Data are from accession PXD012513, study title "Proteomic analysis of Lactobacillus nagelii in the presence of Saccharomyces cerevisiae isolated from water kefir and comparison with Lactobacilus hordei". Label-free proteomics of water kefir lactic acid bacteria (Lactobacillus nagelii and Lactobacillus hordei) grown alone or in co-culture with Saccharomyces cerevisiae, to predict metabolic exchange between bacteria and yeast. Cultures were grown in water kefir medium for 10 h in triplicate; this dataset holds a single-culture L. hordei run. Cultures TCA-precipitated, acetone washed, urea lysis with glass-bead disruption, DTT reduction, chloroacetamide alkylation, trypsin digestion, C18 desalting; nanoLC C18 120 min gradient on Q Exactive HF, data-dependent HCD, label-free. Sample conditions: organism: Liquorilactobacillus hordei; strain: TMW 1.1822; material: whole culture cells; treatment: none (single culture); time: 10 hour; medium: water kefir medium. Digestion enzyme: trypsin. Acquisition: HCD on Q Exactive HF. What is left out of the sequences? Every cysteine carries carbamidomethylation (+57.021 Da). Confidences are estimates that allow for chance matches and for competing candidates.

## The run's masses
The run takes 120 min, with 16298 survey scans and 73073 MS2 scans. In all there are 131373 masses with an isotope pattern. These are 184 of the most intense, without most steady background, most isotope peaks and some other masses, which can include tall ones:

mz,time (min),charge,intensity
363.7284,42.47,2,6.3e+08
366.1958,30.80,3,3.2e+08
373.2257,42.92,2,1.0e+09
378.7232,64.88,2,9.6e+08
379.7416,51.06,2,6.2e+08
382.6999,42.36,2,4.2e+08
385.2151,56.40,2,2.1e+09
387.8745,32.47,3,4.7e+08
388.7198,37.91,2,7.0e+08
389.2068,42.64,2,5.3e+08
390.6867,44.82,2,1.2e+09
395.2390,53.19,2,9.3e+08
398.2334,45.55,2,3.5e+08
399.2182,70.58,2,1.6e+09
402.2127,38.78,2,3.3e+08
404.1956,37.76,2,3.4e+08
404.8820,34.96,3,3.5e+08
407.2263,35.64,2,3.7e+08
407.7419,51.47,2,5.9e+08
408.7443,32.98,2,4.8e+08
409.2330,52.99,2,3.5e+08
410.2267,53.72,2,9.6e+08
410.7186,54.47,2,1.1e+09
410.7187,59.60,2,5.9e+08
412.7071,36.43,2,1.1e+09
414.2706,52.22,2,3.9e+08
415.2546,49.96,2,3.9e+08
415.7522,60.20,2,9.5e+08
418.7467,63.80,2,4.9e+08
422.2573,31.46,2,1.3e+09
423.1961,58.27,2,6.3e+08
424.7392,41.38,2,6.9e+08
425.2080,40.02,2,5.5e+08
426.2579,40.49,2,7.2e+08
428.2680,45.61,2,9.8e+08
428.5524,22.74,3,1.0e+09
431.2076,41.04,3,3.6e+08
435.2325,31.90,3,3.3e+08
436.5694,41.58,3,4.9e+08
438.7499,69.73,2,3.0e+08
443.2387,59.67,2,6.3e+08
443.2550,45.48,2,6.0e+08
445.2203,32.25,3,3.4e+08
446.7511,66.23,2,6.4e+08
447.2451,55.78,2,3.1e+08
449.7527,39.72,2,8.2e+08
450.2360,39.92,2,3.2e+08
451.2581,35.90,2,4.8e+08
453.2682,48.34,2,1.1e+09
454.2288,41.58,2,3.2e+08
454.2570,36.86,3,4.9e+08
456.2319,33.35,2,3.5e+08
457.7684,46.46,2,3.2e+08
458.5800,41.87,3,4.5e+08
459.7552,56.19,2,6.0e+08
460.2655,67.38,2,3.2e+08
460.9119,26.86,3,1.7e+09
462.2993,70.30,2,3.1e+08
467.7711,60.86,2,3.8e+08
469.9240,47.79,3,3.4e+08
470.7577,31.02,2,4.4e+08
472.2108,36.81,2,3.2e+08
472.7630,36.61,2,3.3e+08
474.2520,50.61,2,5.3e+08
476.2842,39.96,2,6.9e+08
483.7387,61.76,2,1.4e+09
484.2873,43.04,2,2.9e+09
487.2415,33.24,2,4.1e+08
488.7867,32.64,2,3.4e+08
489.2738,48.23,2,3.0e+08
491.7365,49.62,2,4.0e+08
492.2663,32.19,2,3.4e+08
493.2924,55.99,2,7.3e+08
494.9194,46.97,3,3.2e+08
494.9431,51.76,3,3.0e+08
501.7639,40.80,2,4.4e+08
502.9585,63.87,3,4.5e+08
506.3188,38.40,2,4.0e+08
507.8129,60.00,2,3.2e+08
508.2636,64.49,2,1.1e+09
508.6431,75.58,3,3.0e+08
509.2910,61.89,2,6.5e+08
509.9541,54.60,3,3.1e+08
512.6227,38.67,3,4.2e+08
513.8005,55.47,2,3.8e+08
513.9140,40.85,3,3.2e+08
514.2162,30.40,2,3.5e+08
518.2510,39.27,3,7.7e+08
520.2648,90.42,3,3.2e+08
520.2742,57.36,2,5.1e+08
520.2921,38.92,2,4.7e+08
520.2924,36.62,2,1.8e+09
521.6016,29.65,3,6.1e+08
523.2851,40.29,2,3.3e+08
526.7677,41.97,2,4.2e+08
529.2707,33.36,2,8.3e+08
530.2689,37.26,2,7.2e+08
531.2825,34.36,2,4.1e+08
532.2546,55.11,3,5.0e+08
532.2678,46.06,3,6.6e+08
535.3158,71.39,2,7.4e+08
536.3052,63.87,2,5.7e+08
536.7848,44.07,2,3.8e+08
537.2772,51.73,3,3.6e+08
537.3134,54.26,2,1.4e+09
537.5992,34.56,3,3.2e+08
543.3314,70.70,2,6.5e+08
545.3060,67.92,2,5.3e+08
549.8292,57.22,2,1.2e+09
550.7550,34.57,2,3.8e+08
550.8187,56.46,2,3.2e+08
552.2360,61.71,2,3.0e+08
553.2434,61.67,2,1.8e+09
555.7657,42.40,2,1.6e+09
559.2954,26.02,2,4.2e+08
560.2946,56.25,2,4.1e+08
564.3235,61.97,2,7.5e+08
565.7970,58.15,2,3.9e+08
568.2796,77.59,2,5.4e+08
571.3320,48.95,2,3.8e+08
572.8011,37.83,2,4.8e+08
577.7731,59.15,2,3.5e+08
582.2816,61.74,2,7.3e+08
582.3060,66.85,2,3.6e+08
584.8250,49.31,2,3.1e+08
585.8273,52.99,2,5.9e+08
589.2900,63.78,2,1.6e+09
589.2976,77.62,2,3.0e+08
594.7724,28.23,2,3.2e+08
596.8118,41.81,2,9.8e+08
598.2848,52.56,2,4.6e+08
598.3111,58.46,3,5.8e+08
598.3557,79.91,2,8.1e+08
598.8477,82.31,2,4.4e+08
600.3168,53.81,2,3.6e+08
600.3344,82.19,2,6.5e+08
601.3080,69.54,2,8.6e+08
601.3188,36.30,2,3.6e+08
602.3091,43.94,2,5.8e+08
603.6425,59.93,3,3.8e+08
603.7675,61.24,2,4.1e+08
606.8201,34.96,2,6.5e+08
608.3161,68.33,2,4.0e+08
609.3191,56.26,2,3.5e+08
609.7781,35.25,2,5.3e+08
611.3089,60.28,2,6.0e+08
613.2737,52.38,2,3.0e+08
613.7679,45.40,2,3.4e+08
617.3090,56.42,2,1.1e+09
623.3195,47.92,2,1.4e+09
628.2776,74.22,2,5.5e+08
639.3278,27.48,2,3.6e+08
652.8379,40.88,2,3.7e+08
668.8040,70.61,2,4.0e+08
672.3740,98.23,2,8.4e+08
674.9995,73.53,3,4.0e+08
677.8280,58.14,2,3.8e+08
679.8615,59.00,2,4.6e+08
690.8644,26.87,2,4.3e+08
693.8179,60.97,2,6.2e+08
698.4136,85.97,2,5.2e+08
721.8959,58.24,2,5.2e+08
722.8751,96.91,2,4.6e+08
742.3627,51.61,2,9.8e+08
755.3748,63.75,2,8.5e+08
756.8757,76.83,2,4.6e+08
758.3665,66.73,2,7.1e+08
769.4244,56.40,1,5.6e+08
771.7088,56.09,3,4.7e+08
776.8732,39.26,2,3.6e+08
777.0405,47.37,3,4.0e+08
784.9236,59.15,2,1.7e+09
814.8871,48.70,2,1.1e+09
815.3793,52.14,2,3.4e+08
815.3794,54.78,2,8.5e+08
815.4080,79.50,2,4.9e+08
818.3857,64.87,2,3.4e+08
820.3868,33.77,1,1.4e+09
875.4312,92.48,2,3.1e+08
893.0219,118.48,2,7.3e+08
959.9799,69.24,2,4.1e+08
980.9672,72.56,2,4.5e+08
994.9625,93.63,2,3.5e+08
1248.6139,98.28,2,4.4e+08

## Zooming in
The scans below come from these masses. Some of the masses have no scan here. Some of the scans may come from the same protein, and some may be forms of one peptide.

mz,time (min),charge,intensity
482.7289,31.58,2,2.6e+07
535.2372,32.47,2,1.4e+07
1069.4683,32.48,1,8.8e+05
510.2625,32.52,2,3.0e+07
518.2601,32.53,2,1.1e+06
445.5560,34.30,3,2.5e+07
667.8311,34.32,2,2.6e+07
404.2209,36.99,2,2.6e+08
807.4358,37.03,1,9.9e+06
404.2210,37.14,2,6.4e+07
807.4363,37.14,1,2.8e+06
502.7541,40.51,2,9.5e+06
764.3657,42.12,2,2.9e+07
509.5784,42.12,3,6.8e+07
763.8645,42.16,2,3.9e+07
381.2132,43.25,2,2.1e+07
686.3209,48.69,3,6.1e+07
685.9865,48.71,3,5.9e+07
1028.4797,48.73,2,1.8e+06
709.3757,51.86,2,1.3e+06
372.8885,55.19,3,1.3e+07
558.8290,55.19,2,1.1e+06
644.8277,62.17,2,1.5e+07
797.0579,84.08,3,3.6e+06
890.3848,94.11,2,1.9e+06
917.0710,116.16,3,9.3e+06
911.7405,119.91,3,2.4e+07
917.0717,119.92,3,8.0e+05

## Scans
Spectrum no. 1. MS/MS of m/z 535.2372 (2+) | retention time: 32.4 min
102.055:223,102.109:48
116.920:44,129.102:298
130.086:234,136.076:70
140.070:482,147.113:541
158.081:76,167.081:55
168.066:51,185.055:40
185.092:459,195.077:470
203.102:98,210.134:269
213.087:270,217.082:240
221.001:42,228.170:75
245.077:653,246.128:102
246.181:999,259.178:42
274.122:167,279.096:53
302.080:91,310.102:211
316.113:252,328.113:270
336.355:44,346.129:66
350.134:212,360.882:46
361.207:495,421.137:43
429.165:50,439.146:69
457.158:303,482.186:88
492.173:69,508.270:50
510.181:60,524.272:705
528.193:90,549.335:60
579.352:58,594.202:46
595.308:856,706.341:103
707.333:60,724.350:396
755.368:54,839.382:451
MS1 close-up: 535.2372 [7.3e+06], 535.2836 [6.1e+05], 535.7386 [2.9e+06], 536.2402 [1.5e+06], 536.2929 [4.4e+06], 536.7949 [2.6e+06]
Proposed peptide: ETDEAYDVK (confident)
Protein: Heat-shock protein Hsp20 (BSQ49_11185, A0A3S6QRJ1, Liquorilactobacillus hordei)
Identified fragments:
ion	m/z
a1	102.055
y1-H2O	129.102
y1-NH3	130.086
immonium Y	136.076
y1	147.113
a2	203.102
b2-H2O	213.087
internal-TD	217.082
y2-H2O	228.170
internal-DE	245.077
y2	246.181
internal-YD	279.096
internal-DEA	316.113
b3-H2O	328.113
b3	346.129
internal-AYD	350.134
y3	361.207
b4-H2O	457.158
y4	524.272
b5-H2O	528.193
y5	595.308
y6-H2O	706.341
y6	724.350
y7	839.382

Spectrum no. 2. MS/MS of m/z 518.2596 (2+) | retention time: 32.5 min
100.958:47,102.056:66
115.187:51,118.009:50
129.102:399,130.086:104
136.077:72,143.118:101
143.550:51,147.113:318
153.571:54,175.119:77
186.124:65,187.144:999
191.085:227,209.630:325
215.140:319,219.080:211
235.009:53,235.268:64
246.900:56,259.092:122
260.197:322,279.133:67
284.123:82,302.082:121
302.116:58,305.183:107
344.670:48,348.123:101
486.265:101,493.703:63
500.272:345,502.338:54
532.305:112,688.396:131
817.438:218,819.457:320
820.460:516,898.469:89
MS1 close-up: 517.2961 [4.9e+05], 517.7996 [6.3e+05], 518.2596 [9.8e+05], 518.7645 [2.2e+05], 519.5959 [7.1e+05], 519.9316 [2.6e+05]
Proposed peptide: M[Oxidation]AEGVVQSAK (confident)
Protein: PTS EIIA type-4 domain-containing protein (BSQ49_12350, A0A3Q8CZL6, Liquorilactobacillus hordei)
Identified fragments:
ion	m/z
immonium E	102.056
y1-H2O	129.102
y1-NH3	130.086
y1	147.113
a2	191.085
b2	219.080
b3-CH4SO	284.123
y3	305.183
b3	348.123
precursor-CH4SO(2+)	486.265
y5	532.305
y7	688.396
y8	817.438

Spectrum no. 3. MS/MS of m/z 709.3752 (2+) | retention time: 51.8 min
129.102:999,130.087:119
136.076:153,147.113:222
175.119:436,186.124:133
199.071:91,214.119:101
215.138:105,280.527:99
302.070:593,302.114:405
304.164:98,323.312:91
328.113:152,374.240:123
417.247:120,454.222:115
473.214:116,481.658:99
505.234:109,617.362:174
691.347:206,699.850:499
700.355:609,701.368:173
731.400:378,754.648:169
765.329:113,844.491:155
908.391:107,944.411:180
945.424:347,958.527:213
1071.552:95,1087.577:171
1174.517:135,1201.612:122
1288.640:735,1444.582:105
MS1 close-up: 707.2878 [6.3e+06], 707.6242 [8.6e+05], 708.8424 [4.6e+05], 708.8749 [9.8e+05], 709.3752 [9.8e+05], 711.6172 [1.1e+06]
Proposed peptide: KSNENINSIIER picked at isotope +1 (confident)
Protein: PTS EIIA type-4 domain-containing protein (BSQ49_12350, A0A3Q8CZL6, Liquorilactobacillus hordei)
Identified fragments:
ion	m/z
y1	175.119
y2	304.164
y3	417.247
y5	617.362
precursor-NH3(2+)	700.355
y6	731.400
y7	844.491
y8	958.527
y9	1087.577
y10	1201.612
y11	1288.640

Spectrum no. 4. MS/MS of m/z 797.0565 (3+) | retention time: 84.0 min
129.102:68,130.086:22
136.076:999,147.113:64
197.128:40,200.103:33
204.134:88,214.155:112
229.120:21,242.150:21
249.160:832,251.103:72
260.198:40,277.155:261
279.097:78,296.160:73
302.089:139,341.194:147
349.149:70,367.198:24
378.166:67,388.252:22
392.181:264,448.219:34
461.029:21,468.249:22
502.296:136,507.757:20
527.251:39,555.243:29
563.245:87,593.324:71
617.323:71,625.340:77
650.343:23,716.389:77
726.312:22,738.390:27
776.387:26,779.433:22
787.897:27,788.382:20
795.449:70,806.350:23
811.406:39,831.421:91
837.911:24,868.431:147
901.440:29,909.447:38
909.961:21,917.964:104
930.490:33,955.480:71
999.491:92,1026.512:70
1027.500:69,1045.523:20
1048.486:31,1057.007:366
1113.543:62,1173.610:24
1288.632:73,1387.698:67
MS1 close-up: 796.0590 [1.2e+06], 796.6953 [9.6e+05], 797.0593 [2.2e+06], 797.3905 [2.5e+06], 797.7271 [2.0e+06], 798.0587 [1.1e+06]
Proposed peptide: YLDYVNAYVDKDVDVDNQIK (confident)
Protein: PTS EIIA type-4 domain-containing protein (BSQ49_12350, A0A3Q8CZL6, Liquorilactobacillus hordei)
Identified fragments:
ion	m/z
y1-H2O	129.102
y1-NH3	130.086
immonium Y	136.076
y1	147.113
internal-QI-CO	214.155
internal-LD	229.120
internal-QI	242.150
a2	249.160
internal-DY-CO	251.103
y2	260.198
b2	277.155
internal-DY	279.097
internal-NAY	349.149
internal-DYV	378.166
y3	388.252
b3	392.181
internal-YVNA	448.219
y4	502.296
a4	527.251
b4	555.243
y5	617.323
y6	716.389
y14(2+)	811.406
y7	831.421
y15(2+)	868.431
y16-NH3(2+)	909.447
y16(2+)	917.964
y8	930.490
y17(2+)	999.491
y9-H2O	1027.500
y9	1045.523
y18-NH3(2+)	1048.486
y18(2+)	1057.007
y19(2+)	1113.543
y10	1173.610
y11	1288.632
y12	1387.698

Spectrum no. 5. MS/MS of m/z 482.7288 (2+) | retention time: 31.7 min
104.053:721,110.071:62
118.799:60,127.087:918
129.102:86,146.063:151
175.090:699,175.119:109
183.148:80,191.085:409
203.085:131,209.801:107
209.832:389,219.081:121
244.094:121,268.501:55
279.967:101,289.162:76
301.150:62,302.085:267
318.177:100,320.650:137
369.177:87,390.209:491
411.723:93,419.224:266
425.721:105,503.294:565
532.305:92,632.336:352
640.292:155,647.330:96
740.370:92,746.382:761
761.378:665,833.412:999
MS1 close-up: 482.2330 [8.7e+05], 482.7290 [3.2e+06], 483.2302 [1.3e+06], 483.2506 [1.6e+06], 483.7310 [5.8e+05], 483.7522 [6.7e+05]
Proposed peptide: MSNELTNR (confident)
Protein: Heat-shock protein Hsp20 (BSQ49_11185, A0A3S6QRJ1, Liquorilactobacillus hordei)
Identified fragments:
ion	m/z
immonium M	104.053
y1	175.119
a2	191.085
b2	219.081
internal-NE	244.094
y2	289.162
y3	390.209
y4	503.294
y5	632.336
y6	746.382
y7	833.412

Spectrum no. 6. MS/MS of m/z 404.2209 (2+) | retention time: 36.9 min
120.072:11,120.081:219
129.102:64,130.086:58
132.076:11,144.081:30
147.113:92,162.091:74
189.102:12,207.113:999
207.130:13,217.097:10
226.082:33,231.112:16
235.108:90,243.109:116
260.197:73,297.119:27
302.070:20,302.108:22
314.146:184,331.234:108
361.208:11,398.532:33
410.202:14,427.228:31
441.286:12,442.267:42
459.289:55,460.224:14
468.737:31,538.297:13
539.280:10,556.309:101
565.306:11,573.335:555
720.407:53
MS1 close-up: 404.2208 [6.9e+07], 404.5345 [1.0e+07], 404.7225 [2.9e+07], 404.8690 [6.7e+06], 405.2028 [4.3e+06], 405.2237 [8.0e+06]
Proposed peptide: SFNQALK (confident)
Protein: Heat-shock protein Hsp20 (BSQ49_11185, A0A3S6QRJ1, Liquorilactobacillus hordei)
Identified fragments:
ion	m/z
immonium F	120.081
y1-H2O	129.102
y1-NH3	130.086
y1	147.113
a2	207.113
b2-H2O	217.097
b2	235.108
internal-NQ	243.109
y2	260.197
internal-NQA	314.146
y3	331.234
internal-NQAL	427.228
y4-NH3	442.267
y4	459.289
y5-NH3	556.309
y5	573.335
y6	720.407

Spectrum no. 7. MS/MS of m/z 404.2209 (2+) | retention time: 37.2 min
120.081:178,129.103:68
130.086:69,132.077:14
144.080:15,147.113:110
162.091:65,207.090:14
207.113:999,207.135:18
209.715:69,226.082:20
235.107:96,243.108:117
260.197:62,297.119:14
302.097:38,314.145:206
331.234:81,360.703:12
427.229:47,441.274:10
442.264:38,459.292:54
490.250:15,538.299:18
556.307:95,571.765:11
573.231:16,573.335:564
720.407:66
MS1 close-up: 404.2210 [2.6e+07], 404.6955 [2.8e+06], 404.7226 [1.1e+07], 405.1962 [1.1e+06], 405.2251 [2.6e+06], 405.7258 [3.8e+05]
The same precursor as scan 6 and at about the same time. Shared peaks include scan 6's b2, y1, y2, y3, y4, y5 and y6.
Proposed peptide: SFNQALK (confident)
Protein: Heat-shock protein Hsp20 (BSQ49_11185, A0A3S6QRJ1, Liquorilactobacillus hordei)
Identified fragments:
ion	m/z
immonium F	120.081
y1-H2O	129.103
y1-NH3	130.086
y1	147.113
a2	207.113
b2	235.107
internal-NQ	243.108
y2	260.197
internal-NQA	314.145
y3	331.234
y6(2+)	360.703
internal-NQAL	427.229
y4-NH3	442.264
y4	459.292
y5-NH3	556.307
y5	573.335
y6	720.407

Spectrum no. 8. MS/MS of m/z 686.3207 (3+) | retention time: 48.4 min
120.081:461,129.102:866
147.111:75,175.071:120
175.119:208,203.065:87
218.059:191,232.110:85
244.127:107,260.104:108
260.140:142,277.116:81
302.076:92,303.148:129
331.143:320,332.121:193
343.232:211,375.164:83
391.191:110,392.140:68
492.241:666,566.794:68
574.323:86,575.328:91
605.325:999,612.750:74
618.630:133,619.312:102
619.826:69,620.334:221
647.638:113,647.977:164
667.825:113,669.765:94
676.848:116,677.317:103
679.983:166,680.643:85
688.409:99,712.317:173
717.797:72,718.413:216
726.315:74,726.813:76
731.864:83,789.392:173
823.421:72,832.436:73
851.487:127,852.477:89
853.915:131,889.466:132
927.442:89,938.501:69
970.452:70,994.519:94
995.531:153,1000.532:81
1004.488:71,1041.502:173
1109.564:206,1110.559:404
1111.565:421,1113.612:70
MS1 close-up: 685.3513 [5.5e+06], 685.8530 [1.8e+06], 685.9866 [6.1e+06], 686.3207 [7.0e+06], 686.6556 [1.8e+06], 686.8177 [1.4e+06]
Proposed peptide: DSFEDKSDKDGNIITSER picked at isotope +1 (confident)
Protein: Heat-shock protein Hsp20 (BSQ49_11185, A0A3S6QRJ1, Liquorilactobacillus hordei)
Identified fragments:
ion	m/z
immonium F	120.081
a2	175.071
y1	175.119
b2	203.065
internal-DK	244.127
internal-FE	277.116
b3-H2O	332.121
y3	391.191
internal-FED	392.140
y4	492.241
y10(2+)	566.794
y5	605.325
b11(2+)	612.750
y16(3+)	618.630
y17(3+)	647.638
y17(3+) iso1	647.977
y12(2+)	667.825
b12(2+)	669.765
precursor-H2O(3+)	679.983
b13-NH3(2+)	717.797
y6	718.413
b13(2+)	726.315
b13(2+) iso1	726.813
y13(2+)	731.864
y14(2+)	789.392
y7	832.436
y15(2+)	853.915
y8	889.466
y16(2+)	927.442
y9	1004.488

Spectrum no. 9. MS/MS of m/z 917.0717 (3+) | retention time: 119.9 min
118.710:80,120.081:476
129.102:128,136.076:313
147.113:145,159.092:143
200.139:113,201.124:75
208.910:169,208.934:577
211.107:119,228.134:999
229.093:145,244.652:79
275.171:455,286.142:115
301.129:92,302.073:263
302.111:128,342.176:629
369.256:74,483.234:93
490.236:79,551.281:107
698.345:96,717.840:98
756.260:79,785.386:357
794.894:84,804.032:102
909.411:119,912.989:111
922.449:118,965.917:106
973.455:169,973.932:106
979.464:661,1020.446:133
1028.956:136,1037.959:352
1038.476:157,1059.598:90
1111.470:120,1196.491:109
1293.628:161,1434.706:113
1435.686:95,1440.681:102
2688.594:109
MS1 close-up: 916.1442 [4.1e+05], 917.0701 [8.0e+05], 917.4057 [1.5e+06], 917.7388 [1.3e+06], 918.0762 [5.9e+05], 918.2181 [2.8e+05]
Proposed peptide: INNWM[Oxidation]EQDDFFSNLGHSFFEGAK (confident)
Protein: Heat-shock protein Hsp20 (BSQ49_11185, A0A3S6QRJ1, Liquorilactobacillus hordei)
Identified fragments:
ion	m/z
immonium F	120.081
y1-H2O	129.102
y1	147.113
immonium W	159.092
a2	200.139
y2-NH3	201.124
b2-NH3	211.107
b2	228.134
internal-NN	229.093
y3	275.171
internal-NW	301.129
b3	342.176
y9(2+)	490.236
y5	551.281
y6	698.345
y7	785.386
y16(2+)	909.411
y8	922.449
y17(2+)	973.455
y9	979.464
y18-H2O(2+)	1028.956
y18(2+)	1037.959
y19(2+)	1111.470
y12	1293.628
y13	1440.681

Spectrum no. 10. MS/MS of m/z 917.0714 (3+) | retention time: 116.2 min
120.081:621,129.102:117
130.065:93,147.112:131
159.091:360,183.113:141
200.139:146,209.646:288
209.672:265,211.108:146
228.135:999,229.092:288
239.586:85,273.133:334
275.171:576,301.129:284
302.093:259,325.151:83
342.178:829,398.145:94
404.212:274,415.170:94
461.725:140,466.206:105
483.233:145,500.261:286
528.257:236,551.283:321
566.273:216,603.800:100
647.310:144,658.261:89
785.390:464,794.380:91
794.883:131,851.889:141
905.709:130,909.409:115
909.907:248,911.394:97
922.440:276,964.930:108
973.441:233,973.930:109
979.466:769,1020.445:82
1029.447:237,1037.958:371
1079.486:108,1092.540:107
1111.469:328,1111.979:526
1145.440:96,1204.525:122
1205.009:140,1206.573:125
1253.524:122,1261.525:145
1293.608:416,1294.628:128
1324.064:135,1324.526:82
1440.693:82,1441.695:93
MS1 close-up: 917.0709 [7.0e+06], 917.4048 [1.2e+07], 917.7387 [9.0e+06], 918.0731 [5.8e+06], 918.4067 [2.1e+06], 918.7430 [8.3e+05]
Same precursor as scan 9, but 4 min earlier. The peaks in common include that scan's y8, y9, y12, y13, y16(2+), y17(2+), y18(2+) and y19(2+).
Proposed peptide: INNWM[Oxidation]EQDDFFSNLGHSFFEGAK (confident)
Protein: Heat-shock protein Hsp20 (BSQ49_11185, A0A3S6QRJ1, Liquorilactobacillus hordei)
Identified fragments:
ion	m/z
immonium F	120.081
y1-H2O	129.102
y1	147.112
immonium W	159.091
a2	200.139
b2-NH3	211.108
b2	228.135
internal-NN	229.092
internal-NW-CO	273.133
y3	275.171
internal-NW	301.129
b3-NH3	325.151
b3	342.178
y4	404.212
internal-NNW	415.170
y8(2+)	461.725
a4	500.261
b4	528.257
y5	551.283
y11(2+)	603.800
y12(2+)	647.310
b5-NH3	658.261
y7	785.390
y14(2+)	794.380
y14(2+) iso1	794.883
y15(2+)	851.889
y16(2+)	909.409
y16(2+) iso1	909.907
precursor-NH3(3+)	911.394
y8	922.440
y17-NH3(2+)	964.930
y17(2+)	973.441
y9	979.466
y18-NH3(2+)	1029.447
y18(2+)	1037.958
y10	1092.540
y19(2+)	1111.469
y19(2+) iso1	1111.979
b9-NH3	1145.440
y20(2+)	1204.525
y11	1206.573
y21(2+)	1261.525
y12	1293.608
y13	1440.693
y13 iso1	1441.695

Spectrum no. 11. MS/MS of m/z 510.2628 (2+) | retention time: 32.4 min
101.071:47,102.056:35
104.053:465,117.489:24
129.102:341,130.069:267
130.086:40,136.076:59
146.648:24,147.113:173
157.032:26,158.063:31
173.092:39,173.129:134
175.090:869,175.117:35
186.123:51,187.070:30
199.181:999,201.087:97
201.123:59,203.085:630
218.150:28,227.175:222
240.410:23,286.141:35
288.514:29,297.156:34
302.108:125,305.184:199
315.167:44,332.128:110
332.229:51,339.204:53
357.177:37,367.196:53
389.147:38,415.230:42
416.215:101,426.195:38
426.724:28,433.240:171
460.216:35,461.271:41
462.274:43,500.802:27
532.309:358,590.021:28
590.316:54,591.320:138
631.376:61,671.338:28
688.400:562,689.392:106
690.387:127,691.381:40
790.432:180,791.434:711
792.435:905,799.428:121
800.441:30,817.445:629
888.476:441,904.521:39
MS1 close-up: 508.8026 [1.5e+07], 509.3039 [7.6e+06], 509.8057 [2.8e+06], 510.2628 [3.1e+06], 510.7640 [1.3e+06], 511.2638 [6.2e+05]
Against scan 2, the neutral mass is about 15.99 Da lighter. Recurring here: scan 2's y1, y3, y5, y7 and y8. Moved by the same mass: scan 2's b2 to 203.085, b3 to 332.128.
Proposed peptide: MAEGVVQSAK (confident)
Protein: PTS EIIA type-4 domain-containing protein (BSQ49_12350, A0A3Q8CZL6, Liquorilactobacillus hordei)
Identified fragments:
ion	m/z
immonium Q	101.071
immonium E	102.056
immonium M	104.053
y1-H2O	129.102
y1-NH3	130.086
y1	147.113
internal-AE-CO	173.092
a2	175.090
internal-EG	187.070
internal-AE	201.087
y2-NH3	201.123
b2	203.085
y2	218.150
internal-EGV	286.141
internal-VQS-H2O	297.156
y3	305.184
internal-VQS	315.167
b3	332.128
internal-AEGV	357.177
b4	389.147
y4-H2O	415.230
y4-NH3	416.215
y4	433.240
y5	532.309
y6	631.376
y7	688.400
y8-H2O	799.428
y8	817.445
y9	888.476
Apparently also in the isolation window: LITVEEGKK (2+), giving b2 227.175, y3 332.229, y4 461.271, y5 590.316, y7 790.432

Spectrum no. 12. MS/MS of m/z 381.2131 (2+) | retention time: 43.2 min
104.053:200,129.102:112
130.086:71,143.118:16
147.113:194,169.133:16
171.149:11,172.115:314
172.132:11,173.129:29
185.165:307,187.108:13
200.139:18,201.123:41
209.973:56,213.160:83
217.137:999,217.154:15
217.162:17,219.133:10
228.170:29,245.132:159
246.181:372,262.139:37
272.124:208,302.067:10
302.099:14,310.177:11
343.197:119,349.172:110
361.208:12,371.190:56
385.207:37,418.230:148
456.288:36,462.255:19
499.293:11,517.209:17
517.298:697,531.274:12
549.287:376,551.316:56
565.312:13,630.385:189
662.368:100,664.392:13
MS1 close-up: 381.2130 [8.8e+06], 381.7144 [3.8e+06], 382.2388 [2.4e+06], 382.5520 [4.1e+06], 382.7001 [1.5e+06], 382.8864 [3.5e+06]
Proposed peptide: MIVGDVK (confident)
Protein: PTS EIIA type-4 domain-containing protein (BSQ49_12350, A0A3Q8CZL6, Liquorilactobacillus hordei)
Identified fragments:
ion	m/z
immonium M	104.053
y1-H2O	129.102
y1-NH3	130.086
y1	147.113
internal-IV-CO	185.165
internal-IV	213.160
a2	217.137
y2-H2O	228.170
b2	245.132
y2	246.181
internal-VGD	272.124
y3-H2O	343.197
y3	361.208
internal-VGDV	371.190
internal-IVGD	385.207
y4	418.230
y5-H2O	499.293
y5	517.298
y6	630.385

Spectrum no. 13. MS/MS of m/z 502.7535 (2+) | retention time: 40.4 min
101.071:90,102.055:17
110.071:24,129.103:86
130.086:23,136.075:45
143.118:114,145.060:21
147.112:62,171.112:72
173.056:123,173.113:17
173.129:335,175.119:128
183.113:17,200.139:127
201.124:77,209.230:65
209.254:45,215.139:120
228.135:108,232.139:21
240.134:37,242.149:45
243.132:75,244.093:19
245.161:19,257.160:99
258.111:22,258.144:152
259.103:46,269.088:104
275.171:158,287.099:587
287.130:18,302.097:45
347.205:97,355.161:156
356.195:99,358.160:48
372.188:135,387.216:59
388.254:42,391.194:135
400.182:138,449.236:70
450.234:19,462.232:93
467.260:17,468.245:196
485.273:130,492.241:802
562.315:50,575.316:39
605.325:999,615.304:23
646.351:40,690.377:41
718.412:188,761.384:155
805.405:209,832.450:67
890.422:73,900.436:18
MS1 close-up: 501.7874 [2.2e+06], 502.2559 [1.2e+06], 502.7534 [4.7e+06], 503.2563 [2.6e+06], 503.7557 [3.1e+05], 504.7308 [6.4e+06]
Proposed peptide: DGNIITSER (confident)
Protein: Heat-shock protein Hsp20 (BSQ49_11185, A0A3S6QRJ1, Liquorilactobacillus hordei)
Identified fragments:
ion	m/z
immonium E	102.055
a2	145.060
b2	173.056
y1	175.119
internal-NI-CO	200.139
internal-IT	215.139
internal-NI	228.135
a3	259.103
b3-H2O	269.088
b3	287.099
a4	372.188
y3	391.194
b4	400.182
y4	492.241
y5	605.325
y6	718.412
y7	832.450

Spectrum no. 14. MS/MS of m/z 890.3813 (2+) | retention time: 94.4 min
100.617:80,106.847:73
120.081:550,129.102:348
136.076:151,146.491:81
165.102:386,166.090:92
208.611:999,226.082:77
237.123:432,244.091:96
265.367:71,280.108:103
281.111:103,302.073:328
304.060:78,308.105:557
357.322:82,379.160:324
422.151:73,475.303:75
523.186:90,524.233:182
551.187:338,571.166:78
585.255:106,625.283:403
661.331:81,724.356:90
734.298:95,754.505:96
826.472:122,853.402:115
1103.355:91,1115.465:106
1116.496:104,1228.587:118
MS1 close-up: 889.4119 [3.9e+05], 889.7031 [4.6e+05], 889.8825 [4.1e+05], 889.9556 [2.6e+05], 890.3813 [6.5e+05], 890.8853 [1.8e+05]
Proposed peptide: FCNEIDFEVTKDDF picked at isotope +1 (confident)
Protein: PTS EIIA type-4 domain-containing protein (BSQ49_12350, A0A3Q8CZL6, Liquorilactobacillus hordei)
Identified fragments:
ion	m/z
immonium F	120.081
a2	280.108
y2	281.111
b2	308.105
b3	422.151
y4	524.233
b4	551.187
y5	625.283
y6	724.356
y7	853.402
y10	1228.587

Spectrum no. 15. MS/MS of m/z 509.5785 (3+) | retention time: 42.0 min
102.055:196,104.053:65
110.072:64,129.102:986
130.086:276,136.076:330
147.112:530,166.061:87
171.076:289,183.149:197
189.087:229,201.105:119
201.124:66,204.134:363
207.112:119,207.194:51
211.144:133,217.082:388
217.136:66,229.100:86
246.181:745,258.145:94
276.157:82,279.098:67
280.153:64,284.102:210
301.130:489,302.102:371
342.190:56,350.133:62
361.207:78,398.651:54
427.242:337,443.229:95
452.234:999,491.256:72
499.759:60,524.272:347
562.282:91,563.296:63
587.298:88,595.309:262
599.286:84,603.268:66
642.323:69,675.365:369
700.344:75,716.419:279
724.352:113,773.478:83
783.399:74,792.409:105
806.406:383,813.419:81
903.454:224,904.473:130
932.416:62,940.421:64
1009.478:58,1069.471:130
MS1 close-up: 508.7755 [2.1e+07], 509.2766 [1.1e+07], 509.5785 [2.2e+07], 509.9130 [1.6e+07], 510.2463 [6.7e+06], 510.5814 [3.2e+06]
Relative to scan 1, this peptide measures about 457.25 Da heavier. Recurring here: that scan's y1, y2, y3, y4, y5 and y6.
Proposed peptide: TDIKETDEAYDVK (confident)
Protein: Heat-shock protein Hsp20 (BSQ49_11185, A0A3S6QRJ1, Liquorilactobacillus hordei)
Identified fragments:
ion	m/z
immonium E	102.055
y1-H2O	129.102
y1-NH3	130.086
immonium Y	136.076
y1	147.112
a2	189.087
b2	217.082
y2	246.181
internal-AYD	350.133
y3	361.207
y4	524.272
b5	587.298
y5	595.309
y10(2+)	599.286
y6	724.352
b8	932.416
y8	940.421
y9	1069.471
Apparently also in the isolation window: LPMIDKDGK (2+), giving y2 204.134, b2 211.144, y5 562.282, y6 675.365, y7 806.406, b7 813.419

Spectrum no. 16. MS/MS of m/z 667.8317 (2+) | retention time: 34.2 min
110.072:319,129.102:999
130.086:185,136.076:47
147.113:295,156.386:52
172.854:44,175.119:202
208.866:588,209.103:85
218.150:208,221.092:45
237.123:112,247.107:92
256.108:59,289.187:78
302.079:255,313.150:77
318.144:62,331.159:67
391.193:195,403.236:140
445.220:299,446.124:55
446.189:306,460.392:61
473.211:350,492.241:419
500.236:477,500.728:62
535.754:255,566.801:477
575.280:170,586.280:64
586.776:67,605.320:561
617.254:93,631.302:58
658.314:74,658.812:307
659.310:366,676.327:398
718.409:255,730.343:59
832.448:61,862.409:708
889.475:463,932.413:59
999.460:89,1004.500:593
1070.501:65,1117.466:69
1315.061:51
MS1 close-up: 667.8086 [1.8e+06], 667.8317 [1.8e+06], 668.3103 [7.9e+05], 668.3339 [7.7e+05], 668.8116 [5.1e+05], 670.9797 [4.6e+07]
Compared with scan 13, the neutral mass is about 330.16 Da heavier. The peaks in common include scan 13's y1, y3, y4, y5, y6 and y7. Moved by the same mass: that scan's b3 to 617.254 (b6 here), b4 to 730.343 (b7 here).
Proposed peptide: SDKDGNIITSER (confident)
Protein: Heat-shock protein Hsp20 (BSQ49_11185, A0A3S6QRJ1, Liquorilactobacillus hordei)
Identified fragments:
ion	m/z
y1	175.119
b3-H2O	313.150
b3	331.159
y3	391.193
b4	446.189
y4	492.241
y10(2+)	566.801
y5	605.320
b6	617.254
precursor-NH3(2+)	659.310
y6	718.409
b7	730.343
y7	832.448
y8	889.475
y9	1004.500

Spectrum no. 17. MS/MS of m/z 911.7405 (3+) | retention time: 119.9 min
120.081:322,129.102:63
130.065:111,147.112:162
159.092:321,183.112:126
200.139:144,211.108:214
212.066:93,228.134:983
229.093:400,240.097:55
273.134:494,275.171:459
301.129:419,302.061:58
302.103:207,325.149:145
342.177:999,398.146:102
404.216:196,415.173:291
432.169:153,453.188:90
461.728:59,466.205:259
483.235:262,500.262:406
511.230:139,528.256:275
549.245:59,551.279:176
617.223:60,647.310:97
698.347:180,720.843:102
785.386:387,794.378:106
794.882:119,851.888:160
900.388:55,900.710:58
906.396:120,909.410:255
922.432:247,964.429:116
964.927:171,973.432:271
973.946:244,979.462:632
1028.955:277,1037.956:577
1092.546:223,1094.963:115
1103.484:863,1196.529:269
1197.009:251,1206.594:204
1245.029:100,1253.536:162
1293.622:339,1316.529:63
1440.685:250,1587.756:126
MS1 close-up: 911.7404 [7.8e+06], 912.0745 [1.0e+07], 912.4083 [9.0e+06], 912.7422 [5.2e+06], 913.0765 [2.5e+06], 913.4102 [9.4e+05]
Compared with scan 10, this peptide measures about 15.99 Da lighter. Recurring here: scan 10's y12, y12(2+), y13, y14(2+), y15(2+), y16(2+), y17(2+) and y18(2+). Moved by the same mass, divided by the ion's charge: scan 10's y19(2+) to 1103.484, y20(2+) to 1196.529, y21(2+) to 1253.536.
Proposed peptide: INNWMEQDDFFSNLGHSFFEGAK (confident)
Protein: Heat-shock protein Hsp20 (BSQ49_11185, A0A3S6QRJ1, Liquorilactobacillus hordei)
Identified fragments:
ion	m/z
immonium F	120.081
y1-H2O	129.102
y1	147.112
immonium W	159.092
a2	200.139
b2-NH3	211.108
b2	228.134
internal-NN	229.093
internal-NW-CO	273.134
y3	275.171
internal-NW	301.129
b3-NH3	325.149
b3	342.177
y4	404.216
internal-NNW	415.173
internal-NWM	432.169
y8(2+)	461.728
a4	500.262
b4-NH3	511.230
b4	528.256
y5	551.279
y12(2+)	647.310
y6	698.347
y13(2+)	720.843
y7	785.386
y14(2+)	794.378
y14(2+) iso1	794.882
y15(2+)	851.888
y16-H2O(2+)	900.388
y16(2+)	909.410
y8	922.432
y17-H2O(2+)	964.429
y17-NH3(2+)	964.927
y17(2+)	973.432
y9	979.462
y18-H2O(2+)	1028.955
y18(2+)	1037.956
y10	1092.546
y19-NH3(2+)	1094.963
y19(2+)	1103.484
y20(2+)	1196.529
y11	1206.594
y21-NH3(2+)	1245.029
y21(2+)	1253.536
y12	1293.622
y13	1440.685
y14	1587.756

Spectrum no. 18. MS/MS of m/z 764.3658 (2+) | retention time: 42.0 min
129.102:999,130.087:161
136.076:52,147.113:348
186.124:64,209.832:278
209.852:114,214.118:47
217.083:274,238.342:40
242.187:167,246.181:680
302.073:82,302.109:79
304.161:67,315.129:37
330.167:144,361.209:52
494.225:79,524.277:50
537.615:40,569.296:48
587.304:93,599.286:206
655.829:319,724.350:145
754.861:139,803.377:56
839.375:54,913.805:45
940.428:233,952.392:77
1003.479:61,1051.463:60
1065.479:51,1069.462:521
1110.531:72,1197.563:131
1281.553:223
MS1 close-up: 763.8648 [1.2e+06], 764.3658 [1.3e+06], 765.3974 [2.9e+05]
Proposed peptide: TDIKETDEAYDVK picked at isotope +1 (confident)
Protein: Heat-shock protein Hsp20 (BSQ49_11185, A0A3S6QRJ1, Liquorilactobacillus hordei)
Identified fragments:
ion	m/z
y1-H2O	129.102
y1-NH3	130.087
immonium Y	136.076
y1	147.113
b2	217.083
internal-IK	242.187
y2	246.181
b3	330.167
y3	361.209
y4	524.277
b5-H2O	569.296
b5	587.304
y10(2+)	599.286
y11(2+)	655.829
y6	724.350
precursor-H2O(2+)	754.861
b7	803.377
y7	839.375
y8	940.428
y9-H2O	1051.463
y9	1069.462
y10	1197.563
b11	1281.553

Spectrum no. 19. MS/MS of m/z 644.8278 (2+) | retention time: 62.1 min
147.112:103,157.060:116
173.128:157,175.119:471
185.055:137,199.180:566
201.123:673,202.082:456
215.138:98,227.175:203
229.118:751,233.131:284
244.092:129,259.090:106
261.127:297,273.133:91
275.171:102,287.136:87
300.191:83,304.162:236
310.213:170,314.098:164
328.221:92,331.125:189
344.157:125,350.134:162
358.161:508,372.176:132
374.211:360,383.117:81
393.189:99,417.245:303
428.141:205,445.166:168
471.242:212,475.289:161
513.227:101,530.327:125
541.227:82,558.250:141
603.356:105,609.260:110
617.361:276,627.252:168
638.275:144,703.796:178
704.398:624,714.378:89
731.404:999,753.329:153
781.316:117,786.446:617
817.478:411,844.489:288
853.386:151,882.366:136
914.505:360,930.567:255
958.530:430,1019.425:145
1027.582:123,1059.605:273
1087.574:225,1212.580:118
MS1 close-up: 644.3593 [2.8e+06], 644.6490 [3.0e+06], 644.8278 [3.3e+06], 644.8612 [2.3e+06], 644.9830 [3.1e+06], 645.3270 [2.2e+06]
Proposed peptide: SNENINSIIER (confident)
Protein: PTS EIIA type-4 domain-containing protein (BSQ49_12350, A0A3Q8CZL6, Liquorilactobacillus hordei)
Identified fragments:
ion	m/z
y1	175.119
b2-NH3	185.055
b2	202.082
y2-NH3	287.136
y2	304.162
b3-NH3	314.098
b3	331.125
y3	417.245
b4-NH3	428.141
b4	445.166
y4	530.327
b5-NH3	541.227
b5	558.250
y5	617.361
y6-NH3	714.378
y6	731.404
y7	844.489
y8	958.530
y9	1087.574
Apparently also in the isolation window: VEELITQSIQK (2+), giving y1 147.112, b2 229.118, y2 275.171, b3 358.161, b4 471.242, y4 475.289, y6 704.398, y7 817.478, y8 930.567, y9 1059.605

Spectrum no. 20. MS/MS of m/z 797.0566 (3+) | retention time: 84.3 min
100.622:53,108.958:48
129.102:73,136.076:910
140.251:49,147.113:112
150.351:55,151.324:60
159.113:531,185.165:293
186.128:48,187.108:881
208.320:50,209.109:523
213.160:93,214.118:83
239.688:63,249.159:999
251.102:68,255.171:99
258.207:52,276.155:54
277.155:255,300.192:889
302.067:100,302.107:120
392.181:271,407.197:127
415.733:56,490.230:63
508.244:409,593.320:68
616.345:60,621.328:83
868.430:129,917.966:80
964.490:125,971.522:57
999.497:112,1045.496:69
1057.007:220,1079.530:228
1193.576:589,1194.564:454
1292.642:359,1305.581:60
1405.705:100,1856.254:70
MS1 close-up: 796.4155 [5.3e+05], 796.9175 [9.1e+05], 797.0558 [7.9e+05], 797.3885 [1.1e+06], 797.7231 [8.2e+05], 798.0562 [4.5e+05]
Same precursor as scan 4 and at about the same time. Shared peaks include scan 4's b2, b3, y1, y15(2+), y16(2+), y17(2+) and y18(2+).
Proposed peptide: YLDYVNAYVDKDVDVDNQIK (fairly confident)
Protein: PTS EIIA type-4 domain-containing protein (BSQ49_12350, A0A3Q8CZL6, Liquorilactobacillus hordei)
Identified fragments:
ion	m/z
y1-H2O	129.102
immonium Y	136.076
y1	147.113
a2	249.159
b2	277.155
b3	392.181
y15(2+)	868.430
y16(2+)	917.966
y17(2+)	999.497
y18(2+)	1057.007

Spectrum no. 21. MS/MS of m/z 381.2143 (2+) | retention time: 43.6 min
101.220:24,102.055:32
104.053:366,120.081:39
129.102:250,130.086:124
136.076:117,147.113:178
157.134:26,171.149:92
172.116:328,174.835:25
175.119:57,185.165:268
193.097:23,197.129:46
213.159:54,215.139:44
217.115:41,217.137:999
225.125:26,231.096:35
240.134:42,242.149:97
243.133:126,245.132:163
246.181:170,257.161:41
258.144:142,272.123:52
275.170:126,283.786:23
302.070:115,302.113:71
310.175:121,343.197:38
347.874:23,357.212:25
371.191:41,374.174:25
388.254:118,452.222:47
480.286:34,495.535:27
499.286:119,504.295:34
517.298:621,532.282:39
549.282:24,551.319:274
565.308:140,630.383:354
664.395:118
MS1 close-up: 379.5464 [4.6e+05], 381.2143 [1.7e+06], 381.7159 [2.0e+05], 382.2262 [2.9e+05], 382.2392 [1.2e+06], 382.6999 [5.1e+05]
The same precursor as scan 12 and at about the same time. Recurring here: scan 12's b2, y1, y2, y5 and y6.
Proposed peptide: MIVGDVK (fairly confident)
Protein: PTS EIIA type-4 domain-containing protein (BSQ49_12350, A0A3Q8CZL6, Liquorilactobacillus hordei)
Identified fragments:
ion	m/z
immonium M	104.053
y1-H2O	129.102
y1-NH3	130.086
y1	147.113
internal-IV-CO	185.165
internal-IV	213.159
a2	217.137
b2	245.132
y2	246.181
internal-VGD	272.123
y3-H2O	343.197
internal-VGDV	371.191
y5-H2O	499.286
y5	517.298
y6	630.383

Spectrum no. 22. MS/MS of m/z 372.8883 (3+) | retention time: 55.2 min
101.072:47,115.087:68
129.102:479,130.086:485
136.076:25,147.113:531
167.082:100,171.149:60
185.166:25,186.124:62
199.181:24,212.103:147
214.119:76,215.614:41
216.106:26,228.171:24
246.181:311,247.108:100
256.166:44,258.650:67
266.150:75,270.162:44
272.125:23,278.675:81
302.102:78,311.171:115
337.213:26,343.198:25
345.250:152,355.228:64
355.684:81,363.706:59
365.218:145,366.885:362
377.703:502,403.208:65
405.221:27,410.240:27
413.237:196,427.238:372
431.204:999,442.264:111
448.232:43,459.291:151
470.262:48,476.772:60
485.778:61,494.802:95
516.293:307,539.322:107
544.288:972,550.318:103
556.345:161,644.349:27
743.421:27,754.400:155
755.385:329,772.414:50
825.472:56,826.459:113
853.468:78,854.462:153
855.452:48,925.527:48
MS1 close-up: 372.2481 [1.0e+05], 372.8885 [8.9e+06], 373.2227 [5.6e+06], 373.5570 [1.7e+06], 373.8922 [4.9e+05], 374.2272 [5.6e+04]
Proposed peptide: QYRLPNVVK (confident)
Protein: Heat-shock protein Hsp20 (BSQ49_11185, A0A3S6QRJ1, Liquorilactobacillus hordei)
Identified fragments:
ion	m/z
a1	101.072
y1-H2O	129.102
y1-NH3	130.086
immonium Y	136.076
y1	147.113
internal-NV-CO	186.124
internal-PN	212.103
internal-NV	214.119
b3-H2O(2+)	215.614
b3-NH3(2+)	216.106
y2-H2O	228.171
y2	246.181
y5-NH3(2+)	270.162
y5(2+)	278.675
internal-PNV	311.171
y3	345.250
precursor-H2O(3+)	366.885
b6-H2O(2+)	377.703
internal-PNVV	410.240
b7-H2O(2+)	427.238
b3-NH3	431.204
y4-NH3	442.264
b3	448.232
y4	459.291
b8-H2O(2+)	476.772
b8(2+)	485.778
y8(2+)	494.802
y5-NH3	539.322
b4-NH3	544.288
y5	556.345
b6-H2O	754.400
b6-NH3	755.385
b6	772.414
b7-H2O	853.468
b7-NH3	854.462

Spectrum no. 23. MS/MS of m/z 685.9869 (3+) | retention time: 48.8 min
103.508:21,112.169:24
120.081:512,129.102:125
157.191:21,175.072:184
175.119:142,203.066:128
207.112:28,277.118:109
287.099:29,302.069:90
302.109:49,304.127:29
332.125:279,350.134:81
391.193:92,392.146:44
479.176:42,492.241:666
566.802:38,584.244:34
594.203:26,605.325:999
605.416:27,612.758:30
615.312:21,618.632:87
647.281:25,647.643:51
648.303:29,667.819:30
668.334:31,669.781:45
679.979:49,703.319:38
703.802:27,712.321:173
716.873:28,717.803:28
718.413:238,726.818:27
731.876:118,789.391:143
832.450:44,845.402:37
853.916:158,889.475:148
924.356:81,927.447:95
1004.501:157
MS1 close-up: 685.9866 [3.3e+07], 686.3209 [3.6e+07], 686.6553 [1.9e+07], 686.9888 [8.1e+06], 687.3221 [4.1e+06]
Against scan 16, this peptide measures about 721.29 Da heavier. The peaks in common include that scan's y3, y4, y5, y6, y7, y8, y9 and y10(2+).
Proposed peptide: DSFEDKSDKDGNIITSER (confident)
Protein: Heat-shock protein Hsp20 (BSQ49_11185, A0A3S6QRJ1, Liquorilactobacillus hordei)
Identified fragments:
ion	m/z
immonium F	120.081
a2	175.072
y1	175.119
b2	203.066
internal-FE	277.118
internal-DGN	287.099
b3-H2O	332.125
b3	350.134
y3	391.193
internal-FED	392.146
b4	479.176
y4	492.241
y10(2+)	566.802
b10(2+)	584.244
b5	594.203
y5	605.325
b11(2+)	612.758
y11-H2O(2+)	615.312
y16(3+)	618.632
y17(3+)	647.643
b12(2+)	669.781
precursor-H2O(3+)	679.979
b13-NH3(2+)	717.803
y6	718.413
y13(2+)	731.876
y14(2+)	789.391
y7	832.450
y15-NH3(2+)	845.402
y15(2+)	853.916
y8	889.475
b8	924.356
y16(2+)	927.447
y9	1004.501

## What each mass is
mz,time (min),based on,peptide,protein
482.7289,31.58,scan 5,MSNELTNR,Heat-shock protein Hsp20 (A0A3S6QRJ1)
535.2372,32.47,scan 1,ETDEAYDVK,Heat-shock protein Hsp20 (A0A3S6QRJ1)
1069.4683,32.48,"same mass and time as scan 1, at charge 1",ETDEAYDVK,Heat-shock protein Hsp20 (A0A3S6QRJ1)
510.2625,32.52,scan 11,MAEGVVQSAK,PTS EIIA type-4 domain-containing protein (A0A3Q8CZL6)
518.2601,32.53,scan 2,M[Oxidation]AEGVVQSAK,PTS EIIA type-4 domain-containing protein (A0A3Q8CZL6)
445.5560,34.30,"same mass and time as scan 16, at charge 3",SDKDGNIITSER,Heat-shock protein Hsp20 (A0A3S6QRJ1)
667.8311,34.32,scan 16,SDKDGNIITSER,Heat-shock protein Hsp20 (A0A3S6QRJ1)
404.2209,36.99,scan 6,SFNQALK,Heat-shock protein Hsp20 (A0A3S6QRJ1)
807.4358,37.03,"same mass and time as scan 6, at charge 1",SFNQALK,Heat-shock protein Hsp20 (A0A3S6QRJ1)
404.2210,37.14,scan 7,SFNQALK,Heat-shock protein Hsp20 (A0A3S6QRJ1)
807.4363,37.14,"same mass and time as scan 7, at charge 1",SFNQALK,Heat-shock protein Hsp20 (A0A3S6QRJ1)
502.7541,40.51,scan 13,DGNIITSER,Heat-shock protein Hsp20 (A0A3S6QRJ1)
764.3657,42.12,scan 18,TDIKETDEAYDVK picked at isotope +1,Heat-shock protein Hsp20 (A0A3S6QRJ1)
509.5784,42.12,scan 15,TDIKETDEAYDVK,Heat-shock protein Hsp20 (A0A3S6QRJ1)
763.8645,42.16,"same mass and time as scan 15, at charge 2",TDIKETDEAYDVK,Heat-shock protein Hsp20 (A0A3S6QRJ1)
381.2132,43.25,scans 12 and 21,MIVGDVK,PTS EIIA type-4 domain-containing protein (A0A3Q8CZL6)
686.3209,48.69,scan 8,DSFEDKSDKDGNIITSER picked at isotope +1,Heat-shock protein Hsp20 (A0A3S6QRJ1)
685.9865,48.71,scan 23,DSFEDKSDKDGNIITSER,Heat-shock protein Hsp20 (A0A3S6QRJ1)
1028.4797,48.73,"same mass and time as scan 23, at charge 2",DSFEDKSDKDGNIITSER,Heat-shock protein Hsp20 (A0A3S6QRJ1)
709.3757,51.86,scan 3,KSNENINSIIER picked at isotope +1,PTS EIIA type-4 domain-containing protein (A0A3Q8CZL6)
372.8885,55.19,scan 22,QYRLPNVVK,Heat-shock protein Hsp20 (A0A3S6QRJ1)
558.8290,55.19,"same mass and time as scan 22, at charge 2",QYRLPNVVK,Heat-shock protein Hsp20 (A0A3S6QRJ1)
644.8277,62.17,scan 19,SNENINSIIER,PTS EIIA type-4 domain-containing protein (A0A3Q8CZL6)
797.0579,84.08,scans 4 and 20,YLDYVNAYVDKDVDVDNQIK,PTS EIIA type-4 domain-containing protein (A0A3Q8CZL6)
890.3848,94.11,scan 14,FCNEIDFEVTKDDF picked at isotope +1,PTS EIIA type-4 domain-containing protein (A0A3Q8CZL6)
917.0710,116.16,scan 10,INNWM[Oxidation]EQDDFFSNLGHSFFEGAK,Heat-shock protein Hsp20 (A0A3S6QRJ1)
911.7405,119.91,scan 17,INNWMEQDDFFSNLGHSFFEGAK,Heat-shock protein Hsp20 (A0A3S6QRJ1)
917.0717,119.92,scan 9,INNWM[Oxidation]EQDDFFSNLGHSFFEGAK,Heat-shock protein Hsp20 (A0A3S6QRJ1)

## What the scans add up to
- Scans 1, 5, 6, 7, 8, 9, 10, 13, 15, 16, 17, 18, 22 and 23: 9 peptides of Heat-shock protein Hsp20 (BSQ49_11185, A0A3S6QRJ1, Liquorilactobacillus hordei). These scans cover residues 1-51, 78-95 and 103-111 of its 143 residues.
- Scans 2, 3, 4, 11, 12, 14, 19, 20 and 21: 6 peptides of PTS EIIA type-4 domain-containing protein (BSQ49_12350, A0A3Q8CZL6, Liquorilactobacillus hordei). These scans cover residues 11-47, 104-115 and 126-139 of its 139 residues.